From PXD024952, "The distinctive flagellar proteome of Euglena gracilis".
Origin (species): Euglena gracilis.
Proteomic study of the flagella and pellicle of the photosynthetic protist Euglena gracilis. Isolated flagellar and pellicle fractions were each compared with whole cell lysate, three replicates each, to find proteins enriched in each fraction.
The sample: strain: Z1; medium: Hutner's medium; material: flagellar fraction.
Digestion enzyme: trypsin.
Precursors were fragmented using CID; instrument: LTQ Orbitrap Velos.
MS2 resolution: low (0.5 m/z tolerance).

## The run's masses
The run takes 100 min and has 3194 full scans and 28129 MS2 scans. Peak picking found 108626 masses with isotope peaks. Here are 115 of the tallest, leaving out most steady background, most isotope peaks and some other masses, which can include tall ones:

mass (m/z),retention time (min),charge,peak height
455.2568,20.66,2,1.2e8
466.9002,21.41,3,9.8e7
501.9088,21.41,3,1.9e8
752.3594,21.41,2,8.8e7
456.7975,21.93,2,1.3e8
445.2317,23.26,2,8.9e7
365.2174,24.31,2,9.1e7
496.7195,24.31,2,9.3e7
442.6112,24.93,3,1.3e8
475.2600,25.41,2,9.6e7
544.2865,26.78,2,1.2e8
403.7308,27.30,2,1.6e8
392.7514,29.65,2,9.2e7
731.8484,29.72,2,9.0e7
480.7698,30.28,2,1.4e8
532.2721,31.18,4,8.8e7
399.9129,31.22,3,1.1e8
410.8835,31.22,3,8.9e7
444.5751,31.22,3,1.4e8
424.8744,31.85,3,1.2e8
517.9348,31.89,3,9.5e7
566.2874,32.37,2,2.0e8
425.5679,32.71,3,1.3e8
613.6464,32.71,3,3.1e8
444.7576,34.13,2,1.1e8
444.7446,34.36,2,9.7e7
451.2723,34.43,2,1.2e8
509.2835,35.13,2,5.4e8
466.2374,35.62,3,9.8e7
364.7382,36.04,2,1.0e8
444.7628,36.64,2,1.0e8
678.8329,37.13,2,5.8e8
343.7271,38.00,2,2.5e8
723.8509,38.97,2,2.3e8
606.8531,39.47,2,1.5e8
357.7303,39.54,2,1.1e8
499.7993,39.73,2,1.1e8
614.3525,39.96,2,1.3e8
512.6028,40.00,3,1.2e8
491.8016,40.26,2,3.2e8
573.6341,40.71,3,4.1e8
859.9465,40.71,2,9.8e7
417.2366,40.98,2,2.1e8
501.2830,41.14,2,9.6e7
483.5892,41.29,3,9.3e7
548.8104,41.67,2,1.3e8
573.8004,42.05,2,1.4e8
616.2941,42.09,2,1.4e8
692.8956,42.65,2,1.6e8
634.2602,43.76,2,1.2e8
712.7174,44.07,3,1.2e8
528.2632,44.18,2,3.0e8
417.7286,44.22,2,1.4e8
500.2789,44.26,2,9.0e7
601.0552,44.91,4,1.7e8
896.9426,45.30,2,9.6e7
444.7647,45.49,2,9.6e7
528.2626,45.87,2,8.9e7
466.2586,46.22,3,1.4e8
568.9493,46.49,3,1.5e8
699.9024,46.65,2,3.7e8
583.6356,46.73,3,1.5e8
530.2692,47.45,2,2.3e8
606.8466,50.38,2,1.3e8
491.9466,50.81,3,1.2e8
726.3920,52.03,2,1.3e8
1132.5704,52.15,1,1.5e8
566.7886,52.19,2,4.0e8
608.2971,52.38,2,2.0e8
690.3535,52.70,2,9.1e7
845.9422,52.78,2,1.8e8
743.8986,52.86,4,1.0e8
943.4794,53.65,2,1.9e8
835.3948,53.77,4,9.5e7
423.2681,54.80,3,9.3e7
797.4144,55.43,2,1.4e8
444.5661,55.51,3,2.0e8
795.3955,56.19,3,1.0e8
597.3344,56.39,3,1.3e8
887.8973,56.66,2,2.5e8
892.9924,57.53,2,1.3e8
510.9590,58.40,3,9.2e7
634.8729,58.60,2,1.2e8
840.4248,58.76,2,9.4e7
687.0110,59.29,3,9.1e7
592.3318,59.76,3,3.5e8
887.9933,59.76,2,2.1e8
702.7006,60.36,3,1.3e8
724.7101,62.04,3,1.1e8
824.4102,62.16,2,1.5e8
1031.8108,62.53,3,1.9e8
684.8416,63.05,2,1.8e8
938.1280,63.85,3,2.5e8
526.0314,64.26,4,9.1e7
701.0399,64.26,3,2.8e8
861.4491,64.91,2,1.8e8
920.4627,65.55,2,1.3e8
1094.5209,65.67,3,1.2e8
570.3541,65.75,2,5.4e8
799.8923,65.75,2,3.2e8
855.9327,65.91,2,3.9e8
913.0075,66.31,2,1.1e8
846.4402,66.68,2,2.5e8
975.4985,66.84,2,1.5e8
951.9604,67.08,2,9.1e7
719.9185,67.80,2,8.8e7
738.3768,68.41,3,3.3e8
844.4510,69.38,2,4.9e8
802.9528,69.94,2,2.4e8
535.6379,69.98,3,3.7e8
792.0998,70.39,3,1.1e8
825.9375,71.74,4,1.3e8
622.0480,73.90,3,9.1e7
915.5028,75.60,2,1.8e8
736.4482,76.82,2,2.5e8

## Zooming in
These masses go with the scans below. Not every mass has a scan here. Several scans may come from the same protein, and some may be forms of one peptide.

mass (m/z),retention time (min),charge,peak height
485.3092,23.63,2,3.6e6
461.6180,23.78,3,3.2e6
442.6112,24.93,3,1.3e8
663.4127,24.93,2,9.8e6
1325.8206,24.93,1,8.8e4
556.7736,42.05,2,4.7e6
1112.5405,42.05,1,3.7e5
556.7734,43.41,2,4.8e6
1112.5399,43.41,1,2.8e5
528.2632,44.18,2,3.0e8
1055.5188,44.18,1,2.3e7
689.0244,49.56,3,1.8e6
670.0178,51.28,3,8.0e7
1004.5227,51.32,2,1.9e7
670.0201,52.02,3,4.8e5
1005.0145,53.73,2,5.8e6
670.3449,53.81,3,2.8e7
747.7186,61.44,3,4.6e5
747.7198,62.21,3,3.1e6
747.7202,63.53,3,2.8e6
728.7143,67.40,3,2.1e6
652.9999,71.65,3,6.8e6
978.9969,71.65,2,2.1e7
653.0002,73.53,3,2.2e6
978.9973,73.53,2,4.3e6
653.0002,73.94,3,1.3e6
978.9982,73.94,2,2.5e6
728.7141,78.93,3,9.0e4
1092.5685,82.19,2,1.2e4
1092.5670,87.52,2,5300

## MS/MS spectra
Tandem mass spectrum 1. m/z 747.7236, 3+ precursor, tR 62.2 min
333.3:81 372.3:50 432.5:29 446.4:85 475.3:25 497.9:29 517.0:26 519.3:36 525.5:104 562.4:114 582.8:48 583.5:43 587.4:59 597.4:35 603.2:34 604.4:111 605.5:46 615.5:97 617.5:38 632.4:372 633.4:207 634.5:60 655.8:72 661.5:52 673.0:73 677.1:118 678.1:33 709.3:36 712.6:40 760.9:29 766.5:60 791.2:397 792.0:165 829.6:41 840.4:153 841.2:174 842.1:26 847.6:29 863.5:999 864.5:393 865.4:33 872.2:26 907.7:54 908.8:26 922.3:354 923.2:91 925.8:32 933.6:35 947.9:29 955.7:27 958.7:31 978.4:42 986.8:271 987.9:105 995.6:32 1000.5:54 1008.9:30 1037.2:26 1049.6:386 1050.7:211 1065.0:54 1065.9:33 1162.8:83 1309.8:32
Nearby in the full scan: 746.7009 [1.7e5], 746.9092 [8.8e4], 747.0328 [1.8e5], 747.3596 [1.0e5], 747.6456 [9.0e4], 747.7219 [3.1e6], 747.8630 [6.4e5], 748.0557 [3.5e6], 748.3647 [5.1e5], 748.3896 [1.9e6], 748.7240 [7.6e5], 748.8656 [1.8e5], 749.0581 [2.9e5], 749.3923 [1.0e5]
Sequence: LGVEYVVESTGLFTEAD(+57.02)KAR [low, 45%]; or LGVEYVVESTGLFTE(+57.02)ADKAR [very low, 15%]; or LGVEYVVESTGLFTEADK(+57.02)AR [very low, 10%]
Source protein: Glyceraldehyde-3-phosphate dehydrogenase (gapC, Q43311, Euglena gracilis), if the peptide is right
Fragment annotation for the first candidate: 617.5 y5, 847.6 y7, 582.8 y10^2, 677.1 y12^2, 791.2 y14^2, 840.4 y15^2, 922.3 y16^2, 986.8 y17^2, 562.4 b5, 661.5 b6, 615.5 b12-H2O^2

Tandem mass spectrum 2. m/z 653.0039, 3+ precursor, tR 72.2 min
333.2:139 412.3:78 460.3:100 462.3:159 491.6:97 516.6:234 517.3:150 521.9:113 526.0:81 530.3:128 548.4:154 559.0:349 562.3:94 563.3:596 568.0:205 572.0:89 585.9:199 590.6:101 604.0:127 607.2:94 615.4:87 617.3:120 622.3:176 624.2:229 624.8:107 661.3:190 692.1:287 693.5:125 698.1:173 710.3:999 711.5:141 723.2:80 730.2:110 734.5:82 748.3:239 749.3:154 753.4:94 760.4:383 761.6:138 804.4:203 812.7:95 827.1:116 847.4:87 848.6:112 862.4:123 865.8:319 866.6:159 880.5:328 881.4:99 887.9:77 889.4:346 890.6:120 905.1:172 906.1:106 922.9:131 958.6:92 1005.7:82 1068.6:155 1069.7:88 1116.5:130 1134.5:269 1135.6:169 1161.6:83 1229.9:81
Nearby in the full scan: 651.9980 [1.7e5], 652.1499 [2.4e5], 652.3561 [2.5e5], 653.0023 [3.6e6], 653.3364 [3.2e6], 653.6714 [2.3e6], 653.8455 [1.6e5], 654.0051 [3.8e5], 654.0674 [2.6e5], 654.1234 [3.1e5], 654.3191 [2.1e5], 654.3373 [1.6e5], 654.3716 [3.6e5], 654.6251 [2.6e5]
Sequence: LGVEYVVESTGLFTEADK [very high, 99%]
Source protein: Glyceraldehyde-3-phosphate dehydrogenase (gapC, Q43311, Euglena gracilis)
Fragment annotation: 333.2 y3, 462.3 y4, 563.3 y5, 710.3 y6, 412.3 y7^2, 880.5 y8, 491.6 y9^2, 1068.6 y10, 562.3 b5, 661.3 b6, 760.4 b7, 889.4 b8, 1134.5 b11, 568.0 b11^2, 698.1 b13^2, 848.6 b16^2, 862.4 y8-H2O, 559.0 b11-H2O^2, 711.5 y6 isotope, 761.6 b7 isotope, 881.4 y8 isotope, 890.6 b8 isotope, 1069.7 y10 isotope, 1135.6 b11 isotope

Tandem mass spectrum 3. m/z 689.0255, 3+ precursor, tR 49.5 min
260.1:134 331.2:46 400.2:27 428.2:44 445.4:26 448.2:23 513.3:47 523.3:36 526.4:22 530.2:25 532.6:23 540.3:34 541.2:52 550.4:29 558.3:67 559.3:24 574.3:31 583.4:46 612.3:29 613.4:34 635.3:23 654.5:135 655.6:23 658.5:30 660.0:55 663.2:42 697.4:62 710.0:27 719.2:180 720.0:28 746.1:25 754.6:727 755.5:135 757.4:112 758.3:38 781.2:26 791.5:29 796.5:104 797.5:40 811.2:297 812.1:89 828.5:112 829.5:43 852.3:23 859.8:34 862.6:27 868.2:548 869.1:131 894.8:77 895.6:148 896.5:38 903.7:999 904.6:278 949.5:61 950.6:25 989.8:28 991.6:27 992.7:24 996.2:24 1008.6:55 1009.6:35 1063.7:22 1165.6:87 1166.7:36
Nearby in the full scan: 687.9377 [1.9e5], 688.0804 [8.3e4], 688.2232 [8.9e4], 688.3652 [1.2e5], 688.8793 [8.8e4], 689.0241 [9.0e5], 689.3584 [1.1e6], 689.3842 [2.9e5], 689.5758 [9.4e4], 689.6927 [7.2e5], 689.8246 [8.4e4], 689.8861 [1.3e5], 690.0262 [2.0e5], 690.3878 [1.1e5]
Sequence: SD(+57.02)ANLAEADIIVVNGHEIK [moderate, 75%]
Source protein: Glyceraldehyde-3-phosphate dehydrogenase (gapC, Q43311, Euglena gracilis), if the peptide is right
Fragment annotation: 526.4 y4, 583.4 y5, 697.4 y6, 796.5 y7, 895.6 y8, 1008.6 y9, 654.5 y12^2, 719.2 y13^2, 754.6 y14^2, 811.2 y15^2, 868.2 y16^2, 260.1 b2, 331.2 b3, 558.3 b5, 428.2 b4-NH3, 540.3 b5-H2O, 612.3 b6-NH3, 903.7 y17^2 or b17^2, 559.3 b5 isotope, 797.5 y7 isotope, 896.5 y8 isotope, 1009.6 y9 isotope

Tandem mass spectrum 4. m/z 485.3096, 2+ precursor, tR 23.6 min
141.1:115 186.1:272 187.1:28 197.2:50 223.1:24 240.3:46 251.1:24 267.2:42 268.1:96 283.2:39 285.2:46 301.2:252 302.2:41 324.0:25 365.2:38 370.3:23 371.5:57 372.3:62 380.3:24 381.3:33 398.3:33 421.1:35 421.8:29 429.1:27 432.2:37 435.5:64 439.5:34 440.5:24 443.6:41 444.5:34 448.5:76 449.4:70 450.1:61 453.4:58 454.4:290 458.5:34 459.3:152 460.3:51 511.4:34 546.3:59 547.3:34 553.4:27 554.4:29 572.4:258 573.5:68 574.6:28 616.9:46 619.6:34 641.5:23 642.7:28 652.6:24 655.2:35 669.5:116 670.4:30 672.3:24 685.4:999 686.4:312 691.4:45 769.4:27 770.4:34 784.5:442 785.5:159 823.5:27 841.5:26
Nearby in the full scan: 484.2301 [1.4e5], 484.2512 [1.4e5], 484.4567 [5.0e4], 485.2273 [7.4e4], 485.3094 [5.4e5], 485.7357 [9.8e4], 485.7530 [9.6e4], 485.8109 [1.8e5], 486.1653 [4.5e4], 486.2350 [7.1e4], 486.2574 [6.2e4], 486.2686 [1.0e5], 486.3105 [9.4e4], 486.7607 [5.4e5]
Sequence: K(+57.02)VIISAPGK [moderate, 75%]
Source protein: Glyceraldehyde-3-phosphate dehydrogenase (gapC, Q43311, Euglena gracilis), if the peptide is right
Fragment annotation: 301.2 y3, 372.3 y4, 459.3 y5, 572.4 y6, 685.4 y7, 784.5 y8, 285.2 b2, 398.3 b3, 511.4 b4, 669.5 b6, 823.5 b8, 186.1 y2-H2O, 283.2 y3-H2O, 554.4 y6-H2O, 267.2 b2-H2O, 268.1 b2-NH3, 380.3 b3-H2O, 381.3 b3-NH3, 370.3 a3, 641.5 a6, 460.3 y5 isotope, 573.5 y6 isotope, 670.4 b6 isotope, 686.4 y7 isotope, 785.5 y8 isotope

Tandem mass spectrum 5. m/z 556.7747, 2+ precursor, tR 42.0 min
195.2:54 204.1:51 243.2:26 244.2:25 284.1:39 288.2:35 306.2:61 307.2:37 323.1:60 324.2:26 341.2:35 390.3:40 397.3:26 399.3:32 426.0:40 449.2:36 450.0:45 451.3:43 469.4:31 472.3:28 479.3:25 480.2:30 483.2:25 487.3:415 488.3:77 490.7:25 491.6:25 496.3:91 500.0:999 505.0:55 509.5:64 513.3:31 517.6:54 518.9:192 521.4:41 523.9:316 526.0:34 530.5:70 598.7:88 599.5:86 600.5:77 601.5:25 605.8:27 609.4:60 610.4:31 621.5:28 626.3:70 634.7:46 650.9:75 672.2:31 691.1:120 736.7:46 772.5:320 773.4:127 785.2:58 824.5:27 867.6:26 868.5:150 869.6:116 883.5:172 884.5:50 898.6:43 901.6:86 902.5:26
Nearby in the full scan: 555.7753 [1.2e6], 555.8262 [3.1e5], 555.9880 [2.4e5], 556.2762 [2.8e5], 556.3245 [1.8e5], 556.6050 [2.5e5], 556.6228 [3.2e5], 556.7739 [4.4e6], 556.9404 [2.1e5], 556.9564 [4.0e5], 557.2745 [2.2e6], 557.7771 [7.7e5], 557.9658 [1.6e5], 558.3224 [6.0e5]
Sequence: NPED(+57.02)LPWGK [high, 90%]
Source protein: Glyceraldehyde-3-phosphate dehydrogenase (gapC, Q43311, Euglena gracilis)
Fragment annotation: 204.1 y2, 390.3 y3, 487.3 y4, 772.5 y6, 901.6 y7, 500.0 y8^2, 341.2 b3, 513.3 b4, 626.3 b5, 883.5 y7-H2O, 195.2 b2-NH3, 323.1 b3-H2O, 496.3 b4-NH3, 488.3 y4 isotope, 773.4 y6 isotope, 902.5 y7 isotope

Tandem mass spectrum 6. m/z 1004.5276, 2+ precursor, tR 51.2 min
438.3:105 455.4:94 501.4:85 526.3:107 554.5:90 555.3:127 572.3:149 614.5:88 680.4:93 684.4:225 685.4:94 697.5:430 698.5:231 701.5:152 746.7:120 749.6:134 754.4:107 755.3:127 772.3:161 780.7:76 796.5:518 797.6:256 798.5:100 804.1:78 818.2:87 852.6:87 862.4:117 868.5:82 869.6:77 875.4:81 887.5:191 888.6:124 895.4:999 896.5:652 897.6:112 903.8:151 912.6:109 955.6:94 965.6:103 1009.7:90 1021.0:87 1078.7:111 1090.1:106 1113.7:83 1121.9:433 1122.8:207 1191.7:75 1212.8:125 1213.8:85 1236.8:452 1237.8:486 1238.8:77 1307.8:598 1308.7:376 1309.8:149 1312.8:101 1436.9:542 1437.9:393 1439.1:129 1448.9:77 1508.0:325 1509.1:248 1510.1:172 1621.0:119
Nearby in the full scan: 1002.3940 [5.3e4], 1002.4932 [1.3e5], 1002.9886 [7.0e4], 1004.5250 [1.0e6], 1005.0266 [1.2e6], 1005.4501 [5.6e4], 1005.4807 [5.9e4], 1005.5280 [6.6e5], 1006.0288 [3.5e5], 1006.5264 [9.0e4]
Sequence: SDANLAEADIIVVNGHEIK [very high, 99%]
Source protein: Glyceraldehyde-3-phosphate dehydrogenase (gapC, Q43311, Euglena gracilis)
Fragment annotation: 526.3 y4, 697.5 y6, 796.5 y7, 895.4 y8, 1121.9 y10, 1236.8 y11, 1307.8 y12, 1436.9 y13, 1508.0 y14, 1621.0 y15, 903.8 y17^2, 501.4 b5, 572.3 b6, 701.5 b7, 772.3 b8, 887.5 b9, 1113.7 b11, 1212.8 b12, 680.4 y6-NH3, 554.5 b6-H2O, 555.3 b6-NH3, 684.4 b7-NH3, 754.4 b8-H2O, 755.3 b8-NH3, 685.4 b7-NH3 isotope, 698.5 y6 isotope, 797.6 y7 isotope, 888.6 b9 isotope, 896.5 y8 isotope, 1122.8 y10 isotope, 1213.8 b12 isotope, 1308.7 y12 isotope, 1437.9 y13 isotope, 1509.1 y14 isotope

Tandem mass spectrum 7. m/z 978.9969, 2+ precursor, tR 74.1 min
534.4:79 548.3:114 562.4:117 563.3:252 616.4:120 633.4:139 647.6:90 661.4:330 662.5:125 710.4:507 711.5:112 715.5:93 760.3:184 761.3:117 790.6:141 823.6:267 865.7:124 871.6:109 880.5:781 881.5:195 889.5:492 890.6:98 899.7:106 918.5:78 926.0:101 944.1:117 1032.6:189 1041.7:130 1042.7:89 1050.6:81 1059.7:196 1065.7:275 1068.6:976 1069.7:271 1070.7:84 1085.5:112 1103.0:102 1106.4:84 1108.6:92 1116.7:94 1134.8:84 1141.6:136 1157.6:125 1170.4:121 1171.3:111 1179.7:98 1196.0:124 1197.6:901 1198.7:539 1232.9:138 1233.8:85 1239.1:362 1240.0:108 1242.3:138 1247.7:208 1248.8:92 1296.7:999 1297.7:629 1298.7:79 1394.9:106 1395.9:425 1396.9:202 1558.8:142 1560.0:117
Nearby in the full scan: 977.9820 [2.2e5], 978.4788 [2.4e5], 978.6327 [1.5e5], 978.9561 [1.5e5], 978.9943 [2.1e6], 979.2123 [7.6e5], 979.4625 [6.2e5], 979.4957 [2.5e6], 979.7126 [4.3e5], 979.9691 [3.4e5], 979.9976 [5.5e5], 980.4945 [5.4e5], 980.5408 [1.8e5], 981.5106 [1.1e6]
Same neutral mass as scan 2, at another charge, but 2 min later. Recurring here: scan 2's b5, b6, b8, y5, y6, y8 and y10.
Sequence: LGVEYVVESTGLFTEADK [very high, 99%]
Source protein: Glyceraldehyde-3-phosphate dehydrogenase (gapC, Q43311, Euglena gracilis)
Fragment annotation: 563.3 y5, 710.4 y6, 823.6 y7, 880.5 y8, 1068.6 y10, 1197.6 y11, 1296.7 y12, 1395.9 y13, 1558.8 y14, 562.4 b5, 661.4 b6, 889.5 b8, 1247.7 b12, 1394.9 b13, 1050.6 y10-H2O, 871.6 b8-H2O, 534.4 a5, 633.4 a6, 662.5 b6 isotope, 711.5 y6 isotope, 881.5 y8 isotope, 890.6 b8 isotope, 1069.7 y10 isotope, 1198.7 y11 isotope, 1248.8 b12 isotope, 1297.7 y12 isotope, 1396.9 y13 isotope, 1560.0 y14 isotope

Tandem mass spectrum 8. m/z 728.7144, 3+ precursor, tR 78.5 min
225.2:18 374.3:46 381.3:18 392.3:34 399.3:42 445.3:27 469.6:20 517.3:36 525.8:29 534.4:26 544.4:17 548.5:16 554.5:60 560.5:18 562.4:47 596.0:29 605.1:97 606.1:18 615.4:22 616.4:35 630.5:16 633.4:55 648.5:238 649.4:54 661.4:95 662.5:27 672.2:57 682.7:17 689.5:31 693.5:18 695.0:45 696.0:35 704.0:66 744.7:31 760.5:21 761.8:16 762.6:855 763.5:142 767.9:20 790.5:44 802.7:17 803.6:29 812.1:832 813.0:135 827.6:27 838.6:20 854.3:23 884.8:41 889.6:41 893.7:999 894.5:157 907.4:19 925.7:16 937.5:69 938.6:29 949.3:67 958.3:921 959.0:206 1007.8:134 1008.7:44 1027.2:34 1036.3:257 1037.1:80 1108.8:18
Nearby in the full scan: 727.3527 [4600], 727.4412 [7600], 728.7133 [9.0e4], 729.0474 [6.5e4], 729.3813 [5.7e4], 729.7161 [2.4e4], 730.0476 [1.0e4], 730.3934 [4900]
Compared with scan 2, this peptide measures about 227.13 Da heavier. Shared peaks include scan 2's b5, b6, b7 and b8. Moved by the same mass, divided by the ion's charge: scan 2's y4 to 689.5 (y6 here), y5 to 790.5 (y7 here), y6 to 937.5 (y8 here), y7^2 to 525.8 (y9^2 here), y9^2 to 605.1 (y11^2 here).
Sequence: LGVEYVVESTGLFTEADKAR [very high, 99%]
Source protein: Glyceraldehyde-3-phosphate dehydrogenase (gapC, Q43311, Euglena gracilis)
Fragment annotation: 374.3 y3, 689.5 y6, 790.5 y7, 937.5 y8, 525.8 y9^2, 554.5 y10^2, 605.1 y11^2, 648.5 y12^2, 762.6 y14^2, 812.1 y15^2, 893.7 y16^2, 958.3 y17^2, 1007.8 y18^2, 1036.3 y19^2, 399.3 b4, 562.4 b5, 661.4 b6, 760.5 b7, 889.6 b8, 662.5 b6 isotope, 938.6 y8 isotope

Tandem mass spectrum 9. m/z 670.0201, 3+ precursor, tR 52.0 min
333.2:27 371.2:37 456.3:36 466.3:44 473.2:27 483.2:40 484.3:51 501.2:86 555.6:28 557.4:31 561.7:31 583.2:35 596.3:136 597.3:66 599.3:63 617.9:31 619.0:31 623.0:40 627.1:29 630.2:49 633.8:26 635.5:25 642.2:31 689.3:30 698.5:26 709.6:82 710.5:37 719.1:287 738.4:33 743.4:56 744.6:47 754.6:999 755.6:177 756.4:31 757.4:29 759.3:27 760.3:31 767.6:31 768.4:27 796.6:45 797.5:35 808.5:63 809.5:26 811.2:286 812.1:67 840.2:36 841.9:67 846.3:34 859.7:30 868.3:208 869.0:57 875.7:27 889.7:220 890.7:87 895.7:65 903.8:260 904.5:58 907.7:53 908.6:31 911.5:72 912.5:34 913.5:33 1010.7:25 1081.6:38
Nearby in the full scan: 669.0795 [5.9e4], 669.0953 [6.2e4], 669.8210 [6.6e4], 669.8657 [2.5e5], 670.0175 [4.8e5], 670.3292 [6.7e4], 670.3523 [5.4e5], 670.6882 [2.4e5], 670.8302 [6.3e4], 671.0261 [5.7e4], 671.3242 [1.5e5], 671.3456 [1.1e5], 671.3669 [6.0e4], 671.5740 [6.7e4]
Same neutral mass as scan 6, at another charge. Shared peaks include scan 6's b5, y7 and y17^2.
Sequence: SDANLAEADIIVVNGHEIK [very high, 99%]
Source protein: Glyceraldehyde-3-phosphate dehydrogenase (gapC, Q43311, Euglena gracilis)
Fragment annotation: 583.2 y5, 796.6 y7, 719.1 y13^2, 754.6 y14^2, 811.2 y15^2, 868.3 y16^2, 903.8 y17^2, 501.2 b5

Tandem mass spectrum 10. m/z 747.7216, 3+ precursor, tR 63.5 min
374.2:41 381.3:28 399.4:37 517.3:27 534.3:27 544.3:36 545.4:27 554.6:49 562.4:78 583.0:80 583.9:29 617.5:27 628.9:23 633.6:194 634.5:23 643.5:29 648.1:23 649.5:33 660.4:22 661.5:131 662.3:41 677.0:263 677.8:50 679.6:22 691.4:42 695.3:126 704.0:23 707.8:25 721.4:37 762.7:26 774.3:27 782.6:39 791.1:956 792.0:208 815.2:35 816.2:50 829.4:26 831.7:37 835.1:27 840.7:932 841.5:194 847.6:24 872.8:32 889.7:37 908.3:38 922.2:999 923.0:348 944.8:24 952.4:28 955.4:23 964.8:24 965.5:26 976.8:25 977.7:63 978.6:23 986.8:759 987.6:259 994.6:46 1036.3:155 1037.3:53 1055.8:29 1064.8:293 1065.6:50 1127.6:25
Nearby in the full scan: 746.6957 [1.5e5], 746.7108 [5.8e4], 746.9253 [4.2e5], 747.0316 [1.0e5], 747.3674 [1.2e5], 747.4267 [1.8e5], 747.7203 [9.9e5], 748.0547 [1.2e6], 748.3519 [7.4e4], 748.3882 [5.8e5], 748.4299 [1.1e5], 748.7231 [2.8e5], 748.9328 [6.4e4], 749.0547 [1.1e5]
Relative to scan 8, this peptide measures about 57.02 Da heavier. Shared peaks include that scan's b4, b5, b6, b8 and y3. Moved by the same mass, divided by the ion's charge: scan 8's y7 to 847.6, y8 to 994.6, y10^2 to 583.0, y11^2 to 633.6, y12^2 to 677.0.
Sequence: LGVEYVVESTGLFTEAD(+57.02)KAR [low, 50%]; or LGVEYVVESTGLFTE(+57.02)ADKAR [very low, 20%]
Source protein: Glyceraldehyde-3-phosphate dehydrogenase (gapC, Q43311, Euglena gracilis), if the peptide is right
Fragment annotation for the first candidate: 374.2 y3, 617.5 y5, 847.6 y7, 994.6 y8, 583.0 y10^2, 633.6 y11^2, 677.0 y12^2, 791.1 y14^2, 840.7 y15^2, 922.2 y16^2, 986.8 y17^2, 1036.3 y18^2, 1064.8 y19^2, 399.4 b4, 562.4 b5, 661.5 b6, 889.7 b8, 544.3 b5-H2O, 643.5 b6-H2O, 662.3 b6 isotope

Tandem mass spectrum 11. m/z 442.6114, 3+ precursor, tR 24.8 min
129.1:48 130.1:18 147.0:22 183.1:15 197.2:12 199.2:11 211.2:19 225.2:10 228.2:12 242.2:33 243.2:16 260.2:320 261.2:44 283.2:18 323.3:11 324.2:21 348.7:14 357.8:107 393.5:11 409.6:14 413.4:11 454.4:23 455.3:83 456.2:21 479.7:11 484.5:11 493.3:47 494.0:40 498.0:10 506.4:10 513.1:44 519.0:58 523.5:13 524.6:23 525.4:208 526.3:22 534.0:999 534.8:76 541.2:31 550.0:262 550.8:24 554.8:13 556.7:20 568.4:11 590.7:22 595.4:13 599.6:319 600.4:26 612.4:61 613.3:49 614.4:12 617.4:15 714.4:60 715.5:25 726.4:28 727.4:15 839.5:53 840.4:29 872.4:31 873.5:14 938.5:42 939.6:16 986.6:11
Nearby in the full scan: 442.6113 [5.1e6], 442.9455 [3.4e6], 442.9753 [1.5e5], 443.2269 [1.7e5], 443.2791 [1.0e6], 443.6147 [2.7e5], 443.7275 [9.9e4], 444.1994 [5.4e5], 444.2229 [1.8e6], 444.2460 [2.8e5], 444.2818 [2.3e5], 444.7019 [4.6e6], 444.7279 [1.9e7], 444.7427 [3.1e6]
Sequence: KVIISAPGKGDLK [very high, 99%]
Source protein: Glyceraldehyde-3-phosphate dehydrogenase (gapC, Q43311, Euglena gracilis)
Fragment annotation: 147.0 y1, 260.2 y2, 714.4 y7, 357.8 y7^2, 872.4 y9, 493.3 y10^2, 550.0 y11^2, 599.6 y12^2, 454.4 b4, 612.4 b6, 534.0 b11^2, 129.1 y1-H2O, 242.2 y2-H2O, 324.2 b3-NH3, 525.4 b11-NH3^2, 715.5 y7 isotope, 873.5 y9 isotope

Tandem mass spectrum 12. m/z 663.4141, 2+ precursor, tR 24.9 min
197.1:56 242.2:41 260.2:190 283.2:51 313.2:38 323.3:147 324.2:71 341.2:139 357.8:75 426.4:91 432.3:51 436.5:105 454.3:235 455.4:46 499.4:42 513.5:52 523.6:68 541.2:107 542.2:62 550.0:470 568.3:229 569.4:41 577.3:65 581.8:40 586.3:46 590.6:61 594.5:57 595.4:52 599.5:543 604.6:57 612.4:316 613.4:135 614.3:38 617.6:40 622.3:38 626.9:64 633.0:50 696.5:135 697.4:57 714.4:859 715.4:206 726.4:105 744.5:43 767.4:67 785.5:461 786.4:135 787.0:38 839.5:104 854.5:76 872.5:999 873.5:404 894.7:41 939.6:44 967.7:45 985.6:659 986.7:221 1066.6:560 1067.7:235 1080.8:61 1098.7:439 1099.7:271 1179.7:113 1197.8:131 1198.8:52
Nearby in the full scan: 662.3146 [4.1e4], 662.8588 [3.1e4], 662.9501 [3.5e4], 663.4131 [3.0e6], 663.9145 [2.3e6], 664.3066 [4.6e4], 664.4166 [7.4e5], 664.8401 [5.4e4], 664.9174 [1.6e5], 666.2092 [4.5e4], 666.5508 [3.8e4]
The same neutral mass as scan 11, in a different charge state and at about the same time. The peaks in common include scan 11's b4, b6, y2, y7, y7^2, y9, y11^2 and y12^2.
Sequence: KVIISAPGKGDLK [very high, 99%]
Source protein: Glyceraldehyde-3-phosphate dehydrogenase (gapC, Q43311, Euglena gracilis)
Fragment annotation: 260.2 y2, 432.3 y4, 714.4 y7, 357.8 y7^2, 785.5 y8, 872.5 y9, 985.6 y10, 1098.7 y11, 550.0 y11^2, 1197.8 y12, 599.5 y12^2, 341.2 b3, 454.3 b4, 612.4 b6, 894.7 b9, 1066.6 b11, 1179.7 b12, 242.2 y2-H2O, 696.5 y7-H2O, 767.4 y8-H2O, 854.5 y9-H2O, 323.3 b3-H2O, 594.5 b6-H2O, 313.2 a3, 426.4 a4, 513.5 a5, 455.4 b4 isotope, 613.4 b6 isotope, 715.4 y7 isotope, 786.4 y8 isotope, 873.5 y9 isotope, 986.7 y10 isotope, 1067.7 b11 isotope, 1099.7 y11 isotope, 1198.8 y12 isotope

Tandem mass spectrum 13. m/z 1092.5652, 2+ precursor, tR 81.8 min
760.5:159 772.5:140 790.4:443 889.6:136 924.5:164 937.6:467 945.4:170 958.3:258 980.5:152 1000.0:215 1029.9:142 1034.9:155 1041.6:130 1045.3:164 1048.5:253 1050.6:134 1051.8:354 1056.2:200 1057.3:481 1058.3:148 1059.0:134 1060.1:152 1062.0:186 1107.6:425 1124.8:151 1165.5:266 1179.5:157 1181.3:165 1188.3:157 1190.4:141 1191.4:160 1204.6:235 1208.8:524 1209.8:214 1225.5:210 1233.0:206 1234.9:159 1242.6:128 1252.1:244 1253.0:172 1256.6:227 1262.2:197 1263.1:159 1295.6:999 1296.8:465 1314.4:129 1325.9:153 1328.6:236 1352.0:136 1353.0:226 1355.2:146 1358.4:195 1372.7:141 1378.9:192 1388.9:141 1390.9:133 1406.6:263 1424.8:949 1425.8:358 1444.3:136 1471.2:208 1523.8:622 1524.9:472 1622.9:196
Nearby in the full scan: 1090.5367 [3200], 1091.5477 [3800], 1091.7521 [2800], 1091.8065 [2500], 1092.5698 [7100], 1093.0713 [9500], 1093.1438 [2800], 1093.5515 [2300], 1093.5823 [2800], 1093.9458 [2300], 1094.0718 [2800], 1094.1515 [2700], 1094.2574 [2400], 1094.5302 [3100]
The same neutral mass as scan 8, in a different charge state, but 3 min later. Recurring here: scan 8's b7, b8, y7 and y8.
Sequence: LGVEYVVESTGLFTEADKAR [very high, 99%]
Source protein: Glyceraldehyde-3-phosphate dehydrogenase (gapC, Q43311, Euglena gracilis)
Fragment annotation: 790.4 y7, 937.6 y8, 1050.6 y9, 1107.6 y10, 1208.8 y11, 1295.6 y12, 1424.8 y13, 1523.8 y14, 1622.9 y15, 760.5 b7, 889.6 b8, 772.5 y7-H2O, 1209.8 y11 isotope, 1425.8 y13 isotope, 1524.9 y14 isotope

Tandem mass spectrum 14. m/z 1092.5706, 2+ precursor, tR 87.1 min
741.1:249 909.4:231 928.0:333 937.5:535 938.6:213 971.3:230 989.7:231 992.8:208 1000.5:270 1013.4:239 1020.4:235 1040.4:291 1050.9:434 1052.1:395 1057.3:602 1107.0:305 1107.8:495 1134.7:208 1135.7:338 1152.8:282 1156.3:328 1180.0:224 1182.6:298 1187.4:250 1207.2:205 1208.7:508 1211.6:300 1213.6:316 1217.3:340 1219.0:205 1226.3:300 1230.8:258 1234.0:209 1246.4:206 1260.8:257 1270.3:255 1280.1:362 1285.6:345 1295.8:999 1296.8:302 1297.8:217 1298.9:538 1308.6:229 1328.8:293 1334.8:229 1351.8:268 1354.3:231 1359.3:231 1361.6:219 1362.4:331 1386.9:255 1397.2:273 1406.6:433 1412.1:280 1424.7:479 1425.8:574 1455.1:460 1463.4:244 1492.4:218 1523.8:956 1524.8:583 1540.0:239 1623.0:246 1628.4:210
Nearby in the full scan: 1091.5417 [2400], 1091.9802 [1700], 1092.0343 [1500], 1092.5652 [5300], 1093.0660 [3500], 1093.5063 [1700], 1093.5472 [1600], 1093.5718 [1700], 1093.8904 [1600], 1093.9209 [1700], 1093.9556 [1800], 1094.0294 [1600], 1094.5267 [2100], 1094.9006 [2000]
Same precursor as scan 13, but 5 min later. The peaks in common include scan 13's y8, y10, y11, y12, y13, y14 and y15.
Sequence: LGVEYVVESTGLFTEADKAR [high, 90%]
Source protein: Glyceraldehyde-3-phosphate dehydrogenase (gapC, Q43311, Euglena gracilis)
Fragment annotation: 937.5 y8, 1107.8 y10, 1208.7 y11, 1295.8 y12, 1424.7 y13, 1523.8 y14, 1623.0 y15, 1134.7 b11, 938.6 y8 isotope, 1296.8 y12 isotope, 1524.8 y14 isotope

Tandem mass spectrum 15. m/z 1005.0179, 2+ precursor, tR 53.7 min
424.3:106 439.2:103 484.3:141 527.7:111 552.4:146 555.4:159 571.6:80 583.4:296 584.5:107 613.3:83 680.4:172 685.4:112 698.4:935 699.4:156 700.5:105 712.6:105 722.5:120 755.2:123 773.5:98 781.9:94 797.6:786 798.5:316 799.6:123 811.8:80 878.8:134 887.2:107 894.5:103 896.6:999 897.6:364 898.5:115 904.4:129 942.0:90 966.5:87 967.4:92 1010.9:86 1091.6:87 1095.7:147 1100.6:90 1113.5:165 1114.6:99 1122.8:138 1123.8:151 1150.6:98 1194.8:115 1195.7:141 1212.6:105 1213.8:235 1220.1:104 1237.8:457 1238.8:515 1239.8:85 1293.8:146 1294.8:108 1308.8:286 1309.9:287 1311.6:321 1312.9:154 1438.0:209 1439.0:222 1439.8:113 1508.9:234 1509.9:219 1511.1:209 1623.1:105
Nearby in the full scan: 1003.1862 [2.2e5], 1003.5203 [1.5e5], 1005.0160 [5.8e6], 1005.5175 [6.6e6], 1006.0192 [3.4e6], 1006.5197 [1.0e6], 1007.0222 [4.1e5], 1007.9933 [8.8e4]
Sequence: SDANLAEADIIVVN(+0.98)GHEIK [very low, 30%]
Source protein: Glyceraldehyde-3-phosphate dehydrogenase (gapC, Q43311, Euglena gracilis), if the peptide is right
Fragment annotation: 583.4 y5, 698.4 y6, 797.6 y7, 896.6 y8, 1122.8 y10, 1237.8 y11, 1308.8 y12, 1438.0 y13, 1508.9 y14, 811.8 y15^2, 1113.5 b11, 1212.6 b12, 1311.6 b13, 680.4 y6-H2O, 484.3 b5-NH3, 555.4 b6-NH3, 1095.7 b11-H2O, 1194.8 b12-H2O, 1195.7 b12-NH3, 1293.8 b13-H2O, 584.5 y5 isotope, 699.4 y6 isotope, 798.5 y7 isotope, 897.6 y8 isotope, 1114.6 b11 isotope, 1294.8 b13-H2O isotope, 1309.9 y12 isotope, 1439.0 y13 isotope, 1509.9 y14 isotope

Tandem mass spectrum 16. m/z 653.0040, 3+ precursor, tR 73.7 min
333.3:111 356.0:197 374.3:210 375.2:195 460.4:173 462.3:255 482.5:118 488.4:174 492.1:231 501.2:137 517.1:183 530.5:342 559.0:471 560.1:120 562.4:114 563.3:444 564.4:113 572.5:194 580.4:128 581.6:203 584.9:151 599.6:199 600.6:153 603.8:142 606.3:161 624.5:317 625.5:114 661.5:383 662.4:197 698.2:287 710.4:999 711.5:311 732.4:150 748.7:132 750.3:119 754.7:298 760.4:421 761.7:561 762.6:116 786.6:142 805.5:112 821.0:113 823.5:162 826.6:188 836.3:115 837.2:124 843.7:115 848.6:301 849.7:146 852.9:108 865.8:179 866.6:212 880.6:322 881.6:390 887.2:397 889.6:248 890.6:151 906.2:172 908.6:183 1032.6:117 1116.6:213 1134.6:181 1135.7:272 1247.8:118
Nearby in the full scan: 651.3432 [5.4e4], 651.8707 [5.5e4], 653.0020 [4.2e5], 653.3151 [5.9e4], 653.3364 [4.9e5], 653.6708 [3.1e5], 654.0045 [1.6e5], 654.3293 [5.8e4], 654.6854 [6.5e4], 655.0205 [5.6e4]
The same precursor as scan 2, but 2 min later. The peaks in common include that scan's b8, b11, b16^2, y3, y4, y5, y6 and y8.
Sequence: LGVEYVVESTGLFTEADK [very high, 99%]
Source protein: Glyceraldehyde-3-phosphate dehydrogenase (gapC, Q43311, Euglena gracilis)
Fragment annotation: 333.3 y3, 462.3 y4, 563.3 y5, 710.4 y6, 356.0 y6^2, 823.5 y7, 880.6 y8, 599.6 y11^2, 562.4 b5, 661.5 b6, 760.4 b7, 889.6 b8, 1134.6 b11, 1247.8 b12, 624.5 b12^2, 748.7 b14^2, 848.6 b16^2, 906.2 b17^2, 805.5 y7-H2O, 530.5 b10-H2O^2, 1116.6 b11-H2O, 559.0 b11-H2O^2, 698.2 b13^2 or y13^2, 564.4 y5 isotope, 662.4 b6 isotope, 711.5 y6 isotope, 890.6 b8 isotope

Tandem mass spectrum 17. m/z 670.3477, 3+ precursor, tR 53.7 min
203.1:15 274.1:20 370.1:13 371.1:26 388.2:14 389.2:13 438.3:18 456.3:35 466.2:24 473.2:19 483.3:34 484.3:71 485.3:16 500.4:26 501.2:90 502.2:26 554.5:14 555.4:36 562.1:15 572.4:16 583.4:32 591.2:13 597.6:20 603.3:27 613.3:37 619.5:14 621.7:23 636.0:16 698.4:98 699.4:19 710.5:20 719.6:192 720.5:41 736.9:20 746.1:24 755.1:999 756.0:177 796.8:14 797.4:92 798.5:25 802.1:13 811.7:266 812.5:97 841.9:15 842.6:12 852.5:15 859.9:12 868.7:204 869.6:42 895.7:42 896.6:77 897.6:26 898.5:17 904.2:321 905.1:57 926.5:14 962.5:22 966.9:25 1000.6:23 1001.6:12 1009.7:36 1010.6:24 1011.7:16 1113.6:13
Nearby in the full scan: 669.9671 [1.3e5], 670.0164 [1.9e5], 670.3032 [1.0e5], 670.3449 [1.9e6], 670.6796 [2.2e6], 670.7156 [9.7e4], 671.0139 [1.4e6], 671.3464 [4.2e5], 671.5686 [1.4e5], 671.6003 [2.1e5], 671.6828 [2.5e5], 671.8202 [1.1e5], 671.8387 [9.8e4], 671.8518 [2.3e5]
Compared with scan 6, this peptide measures about 0.98 Da heavier. Recurring here: that scan's b5, b11 and y17^2.
Sequence: SDANLAEADIIVVN(+0.98)GHEIK [very high, 98%]
Source protein: Glyceraldehyde-3-phosphate dehydrogenase (gapC, Q43311, Euglena gracilis)
Fragment annotation: 583.4 y5, 698.4 y6, 797.4 y7, 896.6 y8, 1009.7 y9, 719.6 y13^2, 755.1 y14^2, 811.7 y15^2, 868.7 y16^2, 904.2 y17^2, 274.1 b3, 501.2 b5, 1000.6 b10, 1113.6 b11, 710.5 y13-H2O^2, 746.1 y14-H2O^2, 371.1 b4-NH3, 483.3 b5-H2O, 484.3 b5-NH3, 485.3 b5-NH3 isotope, 502.2 b5 isotope, 699.4 y6 isotope, 798.5 y7 isotope, 897.6 y8 isotope, 1001.6 b10 isotope, 1010.6 y9 isotope

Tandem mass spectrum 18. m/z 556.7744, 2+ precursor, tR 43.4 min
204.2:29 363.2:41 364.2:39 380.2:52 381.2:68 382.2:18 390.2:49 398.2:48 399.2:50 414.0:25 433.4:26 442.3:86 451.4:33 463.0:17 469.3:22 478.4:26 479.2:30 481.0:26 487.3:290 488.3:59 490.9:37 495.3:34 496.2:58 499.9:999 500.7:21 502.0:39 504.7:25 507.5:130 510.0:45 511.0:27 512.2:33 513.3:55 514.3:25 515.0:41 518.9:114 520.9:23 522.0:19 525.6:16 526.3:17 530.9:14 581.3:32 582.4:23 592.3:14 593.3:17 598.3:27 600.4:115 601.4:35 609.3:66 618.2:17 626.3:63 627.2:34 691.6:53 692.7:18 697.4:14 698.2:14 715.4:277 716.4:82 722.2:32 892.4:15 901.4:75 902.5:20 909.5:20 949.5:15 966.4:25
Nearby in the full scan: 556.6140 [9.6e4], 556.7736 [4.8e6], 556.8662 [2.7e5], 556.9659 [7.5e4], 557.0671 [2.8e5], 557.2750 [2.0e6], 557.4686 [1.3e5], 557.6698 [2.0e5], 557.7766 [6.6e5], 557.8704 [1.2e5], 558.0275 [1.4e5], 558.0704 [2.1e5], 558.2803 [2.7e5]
The same precursor as scan 5. A modification may sit on another residue here, which would move the fragments between the two sites. Shared peaks include scan 5's b4, b5, y2, y3, y4, y7 and y8^2.
Sequence: NPE(+57.02)DLPWGK [high, 90%]
Source protein: Glyceraldehyde-3-phosphate dehydrogenase (gapC, Q43311, Euglena gracilis)
Fragment annotation: 204.2 y2, 390.2 y3, 487.3 y4, 600.4 y5, 715.4 y6, 901.4 y7, 499.9 y8^2, 398.2 b3, 513.3 b4, 626.3 b5, 966.4 b8, 469.3 y4-H2O, 697.4 y6-H2O, 442.3 y7-H2O^2, 380.2 b3-H2O, 381.2 b3-NH3, 496.2 b4-NH3, 609.3 b5-NH3, 598.3 a5, 382.2 b3-NH3 isotope, 488.3 y4 isotope, 514.3 b4 isotope, 601.4 y5 isotope, 627.2 b5 isotope, 716.4 y6 isotope, 902.5 y7 isotope

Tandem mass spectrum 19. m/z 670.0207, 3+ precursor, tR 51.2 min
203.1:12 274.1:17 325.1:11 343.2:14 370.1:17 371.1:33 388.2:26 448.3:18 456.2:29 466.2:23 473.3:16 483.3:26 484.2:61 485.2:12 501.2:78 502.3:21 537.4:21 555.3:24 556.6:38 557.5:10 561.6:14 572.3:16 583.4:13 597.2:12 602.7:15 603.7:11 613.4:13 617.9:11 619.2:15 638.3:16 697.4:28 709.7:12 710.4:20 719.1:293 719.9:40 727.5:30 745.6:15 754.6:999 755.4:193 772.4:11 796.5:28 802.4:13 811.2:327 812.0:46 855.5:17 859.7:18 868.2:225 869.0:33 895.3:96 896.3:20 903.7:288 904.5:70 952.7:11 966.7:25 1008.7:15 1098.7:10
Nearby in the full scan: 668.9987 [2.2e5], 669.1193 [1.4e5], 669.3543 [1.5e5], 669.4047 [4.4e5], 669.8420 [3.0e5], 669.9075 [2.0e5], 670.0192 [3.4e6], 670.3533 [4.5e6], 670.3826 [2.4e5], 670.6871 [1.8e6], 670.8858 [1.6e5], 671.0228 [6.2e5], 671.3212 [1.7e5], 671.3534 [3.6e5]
The same neutral mass as scan 6, in a different charge state and at about the same time. Shared peaks include scan 6's b5, y6, y7 and y17^2.
Sequence: SDANLAEADIIVVNGHEIK [very high, 99%]
Source protein: Glyceraldehyde-3-phosphate dehydrogenase (gapC, Q43311, Euglena gracilis)
Fragment annotation: 697.4 y6, 796.5 y7, 719.1 y13^2, 754.6 y14^2, 811.2 y15^2, 868.2 y16^2, 903.7 y17^2, 388.2 b4, 501.2 b5, 371.1 b4-NH3, 483.3 b5-H2O, 484.2 b5-NH3, 555.3 b6-NH3, 895.3 y17-NH3^2 or y8, 485.2 b5-NH3 isotope, 502.3 b5 isotope

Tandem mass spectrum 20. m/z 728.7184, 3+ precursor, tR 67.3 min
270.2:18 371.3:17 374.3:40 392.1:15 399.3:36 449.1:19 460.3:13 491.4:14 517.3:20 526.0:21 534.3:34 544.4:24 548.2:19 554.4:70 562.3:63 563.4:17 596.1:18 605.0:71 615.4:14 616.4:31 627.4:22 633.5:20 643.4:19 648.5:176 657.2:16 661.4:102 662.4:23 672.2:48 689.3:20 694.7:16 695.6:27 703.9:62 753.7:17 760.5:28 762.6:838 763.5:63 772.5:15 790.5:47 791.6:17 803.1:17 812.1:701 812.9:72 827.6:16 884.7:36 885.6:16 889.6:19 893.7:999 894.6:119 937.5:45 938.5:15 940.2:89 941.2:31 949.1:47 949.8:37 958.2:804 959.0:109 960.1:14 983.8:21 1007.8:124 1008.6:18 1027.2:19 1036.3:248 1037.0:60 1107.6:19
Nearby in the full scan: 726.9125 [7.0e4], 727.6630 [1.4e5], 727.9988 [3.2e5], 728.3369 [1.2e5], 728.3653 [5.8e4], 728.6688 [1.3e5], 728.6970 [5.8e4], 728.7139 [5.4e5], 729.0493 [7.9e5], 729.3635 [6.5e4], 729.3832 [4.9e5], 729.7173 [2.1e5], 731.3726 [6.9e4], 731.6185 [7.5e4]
Same precursor as scan 8, but 11 min earlier. The peaks in common include scan 8's y11^2, y12^2, y14^2, y15^2, y16^2, y17^2, y18^2 and y19^2.
Sequence: LGVEYVVESTGLFTEADKAR [very high, 99%]
Source protein: Glyceraldehyde-3-phosphate dehydrogenase (gapC, Q43311, Euglena gracilis)
Fragment annotation: 374.3 y3, 790.5 y7, 937.5 y8, 526.0 y9^2, 1107.6 y10, 554.4 y10^2, 605.0 y11^2, 648.5 y12^2, 762.6 y14^2, 812.1 y15^2, 893.7 y16^2, 958.2 y17^2, 1007.8 y18^2, 1036.3 y19^2, 399.3 b4, 562.3 b5, 661.4 b6, 760.5 b7, 703.9 y13-H2O^2, 949.1 y17-H2O^2, 544.4 b5-H2O, 534.3 a5, 563.4 b5 isotope, 662.4 b6 isotope, 791.6 y7 isotope, 938.5 y8 isotope

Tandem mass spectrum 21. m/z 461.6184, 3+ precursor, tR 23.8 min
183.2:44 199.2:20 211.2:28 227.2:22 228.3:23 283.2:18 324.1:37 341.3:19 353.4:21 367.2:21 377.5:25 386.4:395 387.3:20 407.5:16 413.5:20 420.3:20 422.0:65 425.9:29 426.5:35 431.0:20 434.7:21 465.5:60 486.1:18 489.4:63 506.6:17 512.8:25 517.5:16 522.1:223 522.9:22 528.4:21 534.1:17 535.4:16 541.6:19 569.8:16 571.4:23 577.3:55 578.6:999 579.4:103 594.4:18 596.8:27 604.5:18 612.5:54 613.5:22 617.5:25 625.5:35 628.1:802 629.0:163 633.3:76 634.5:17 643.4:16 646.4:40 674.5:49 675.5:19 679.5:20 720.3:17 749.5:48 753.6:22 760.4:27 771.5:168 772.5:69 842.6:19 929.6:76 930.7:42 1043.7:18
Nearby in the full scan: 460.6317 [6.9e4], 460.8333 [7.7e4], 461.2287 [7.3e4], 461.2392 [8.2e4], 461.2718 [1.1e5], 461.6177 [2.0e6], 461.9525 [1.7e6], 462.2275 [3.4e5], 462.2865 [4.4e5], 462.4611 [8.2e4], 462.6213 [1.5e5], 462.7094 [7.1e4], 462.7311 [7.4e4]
Relative to scan 12, this peptide measures about 57.02 Da heavier. The peaks in common include scan 12's b6. Shifted by that mass, divided by the ion's charge: scan 12's y4 to 489.4, y7 to 771.5, y7^2 to 386.4, y8 to 842.6, y9 to 929.6.
Sequence: KVIISAPGKGD(+57.02)LK [moderate, 65%]
Source protein: Glyceraldehyde-3-phosphate dehydrogenase (gapC, Q43311, Euglena gracilis), if the peptide is right
Fragment annotation: 489.4 y4, 617.5 y5, 674.5 y6, 771.5 y7, 386.4 y7^2, 842.6 y8, 422.0 y8^2, 929.6 y9, 465.5 y9^2, 522.1 y10^2, 578.6 y11^2, 628.1 y12^2, 228.3 b2, 612.5 b6, 211.2 b2-NH3, 613.5 b6 isotope, 675.5 y6 isotope, 772.5 y7 isotope, 930.7 y9 isotope

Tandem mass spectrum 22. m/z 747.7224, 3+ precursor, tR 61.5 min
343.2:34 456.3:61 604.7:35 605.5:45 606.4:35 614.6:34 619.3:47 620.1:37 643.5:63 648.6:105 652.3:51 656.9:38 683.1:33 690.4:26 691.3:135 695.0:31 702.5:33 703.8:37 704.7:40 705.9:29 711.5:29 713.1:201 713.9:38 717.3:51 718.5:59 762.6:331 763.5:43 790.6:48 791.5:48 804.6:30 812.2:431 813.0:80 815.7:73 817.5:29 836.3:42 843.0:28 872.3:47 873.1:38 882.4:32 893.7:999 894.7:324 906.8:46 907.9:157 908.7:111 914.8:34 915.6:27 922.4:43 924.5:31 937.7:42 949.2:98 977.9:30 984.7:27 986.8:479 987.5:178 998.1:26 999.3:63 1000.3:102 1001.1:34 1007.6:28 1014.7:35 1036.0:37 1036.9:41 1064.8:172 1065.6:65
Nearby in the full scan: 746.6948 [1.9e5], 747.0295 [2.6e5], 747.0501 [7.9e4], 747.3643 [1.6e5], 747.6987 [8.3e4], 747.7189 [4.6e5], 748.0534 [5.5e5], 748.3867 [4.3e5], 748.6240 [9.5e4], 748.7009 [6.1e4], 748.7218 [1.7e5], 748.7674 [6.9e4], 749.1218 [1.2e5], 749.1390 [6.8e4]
Relative to scan 20, this peptide measures about 57.01 Da heavier. Shared peaks include scan 20's y12^2, y14^2, y15^2 and y16^2. Shifted by that mass, divided by the ion's charge: scan 20's b4 to 456.3, b5 to 619.3, b6 to 718.5, b7 to 817.5, y17^2 to 986.8.
Sequence: LGVE(+57.02)YVVESTGLFTEADKAR [high, 90%]
Source protein: Glyceraldehyde-3-phosphate dehydrogenase (gapC, Q43311, Euglena gracilis)
Fragment annotation: 648.6 y12^2, 713.1 y13^2, 762.6 y14^2, 812.2 y15^2, 893.7 y16^2, 986.8 y17^2, 691.3 y18^3, 1064.8 y19^2, 456.3 b4, 619.3 b5, 718.5 b6, 817.5 b7

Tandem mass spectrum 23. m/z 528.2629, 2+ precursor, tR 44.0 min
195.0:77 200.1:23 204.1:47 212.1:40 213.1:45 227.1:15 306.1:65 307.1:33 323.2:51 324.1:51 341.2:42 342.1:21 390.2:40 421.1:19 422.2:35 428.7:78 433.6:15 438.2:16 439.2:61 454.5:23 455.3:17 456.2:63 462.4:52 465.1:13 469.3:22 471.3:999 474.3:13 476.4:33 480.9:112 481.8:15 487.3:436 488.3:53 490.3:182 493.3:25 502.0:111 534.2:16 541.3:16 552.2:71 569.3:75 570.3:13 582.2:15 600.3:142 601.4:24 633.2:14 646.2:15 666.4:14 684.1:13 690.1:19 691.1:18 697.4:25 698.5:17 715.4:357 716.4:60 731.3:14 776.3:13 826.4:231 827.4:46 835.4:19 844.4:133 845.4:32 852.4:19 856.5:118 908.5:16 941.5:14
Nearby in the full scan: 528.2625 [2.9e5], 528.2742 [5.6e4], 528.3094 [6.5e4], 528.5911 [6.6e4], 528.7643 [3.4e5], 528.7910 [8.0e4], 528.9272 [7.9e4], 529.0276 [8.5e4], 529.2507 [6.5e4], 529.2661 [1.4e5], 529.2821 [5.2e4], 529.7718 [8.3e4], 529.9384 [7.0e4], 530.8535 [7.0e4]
Relative to scan 18, the neutral mass is about 57.02 Da lighter. The peaks in common include that scan's y2, y3, y4, y5 and y6. Shifted by that mass, divided by the ion's charge: that scan's b3 to 341.2, b4 to 456.2, b5 to 569.3, y7 to 844.4, y8^2 to 471.3.
Sequence: NPEDLPWGK [very high, 99%]
Source protein: Glyceraldehyde-3-phosphate dehydrogenase (gapC, Q43311, Euglena gracilis)
Fragment annotation: 204.1 y2, 390.2 y3, 487.3 y4, 600.3 y5, 715.4 y6, 844.4 y7, 471.3 y8^2, 212.1 b2, 341.2 b3, 456.2 b4, 569.3 b5, 469.3 y4-H2O, 697.4 y6-H2O, 826.4 y7-H2O, 195.0 b2-NH3, 323.2 b3-H2O, 324.1 b3-NH3, 439.2 b4-NH3, 552.2 b5-NH3, 488.3 y4 isotope, 570.3 b5 isotope, 601.4 y5 isotope, 716.4 y6 isotope, 845.4 y7 isotope

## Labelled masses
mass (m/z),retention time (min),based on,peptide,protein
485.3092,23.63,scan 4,K(+57.02)VIISAPGK (uncertain),"gapC, if the peptide is right"
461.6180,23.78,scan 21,KVIISAPGKGD(+57.02)LK (uncertain),"gapC, if the peptide is right"
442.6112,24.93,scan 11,KVIISAPGKGDLK,gapC
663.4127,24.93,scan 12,KVIISAPGKGDLK,gapC
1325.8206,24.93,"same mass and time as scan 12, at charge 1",KVIISAPGKGDLK,gapC
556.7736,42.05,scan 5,NPED(+57.02)LPWGK,gapC
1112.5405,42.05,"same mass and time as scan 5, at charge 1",NPED(+57.02)LPWGK,gapC
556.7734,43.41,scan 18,NPE(+57.02)DLPWGK,gapC
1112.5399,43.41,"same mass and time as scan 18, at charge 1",NPE(+57.02)DLPWGK,gapC
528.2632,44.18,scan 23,NPEDLPWGK,gapC
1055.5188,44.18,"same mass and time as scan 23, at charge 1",NPEDLPWGK,gapC
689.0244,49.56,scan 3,SD(+57.02)ANLAEADIIVVNGHEIK (uncertain),"gapC, if the peptide is right"
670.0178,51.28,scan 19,SDANLAEADIIVVNGHEIK,gapC
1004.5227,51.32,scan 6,SDANLAEADIIVVNGHEIK,gapC
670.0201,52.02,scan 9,SDANLAEADIIVVNGHEIK,gapC
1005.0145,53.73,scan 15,SDANLAEADIIVVN(+0.98)GHEIK (only a guess),"gapC, if the peptide is right"
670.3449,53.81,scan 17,SDANLAEADIIVVN(+0.98)GHEIK,gapC
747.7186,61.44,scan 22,LGVE(+57.02)YVVESTGLFTEADKAR,gapC
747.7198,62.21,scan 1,LGVEYVVESTGLFTEAD(+57.02)KAR (only a guess),"gapC, if the peptide is right"
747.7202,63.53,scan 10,LGVEYVVESTGLFTEAD(+57.02)KAR (uncertain),"gapC, if the peptide is right"
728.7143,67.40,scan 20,LGVEYVVESTGLFTEADKAR,gapC
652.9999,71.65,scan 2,LGVEYVVESTGLFTEADK,gapC
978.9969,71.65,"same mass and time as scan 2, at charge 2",LGVEYVVESTGLFTEADK,gapC
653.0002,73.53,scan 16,LGVEYVVESTGLFTEADK,gapC
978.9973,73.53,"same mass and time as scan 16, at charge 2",LGVEYVVESTGLFTEADK,gapC
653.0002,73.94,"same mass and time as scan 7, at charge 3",LGVEYVVESTGLFTEADK,gapC
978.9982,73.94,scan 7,LGVEYVVESTGLFTEADK,gapC
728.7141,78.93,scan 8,LGVEYVVESTGLFTEADKAR,gapC
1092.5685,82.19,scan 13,LGVEYVVESTGLFTEADKAR,gapC
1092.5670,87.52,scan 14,LGVEYVVESTGLFTEADKAR,gapC

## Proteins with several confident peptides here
- Scans 2, 5, 6, 7, 8, 9, 11, 12, 13, 14, 16, 17, 18, 19, 20, 22 and 23: 5 peptides of Glyceraldehyde-3-phosphate dehydrogenase (gapC, Q43311, Euglena gracilis). These scans cover residues 69-87, 94-122 and 131-143 of its 353 residues. Scans 1, 3, 4, 10, 15 and 21 may belong here too.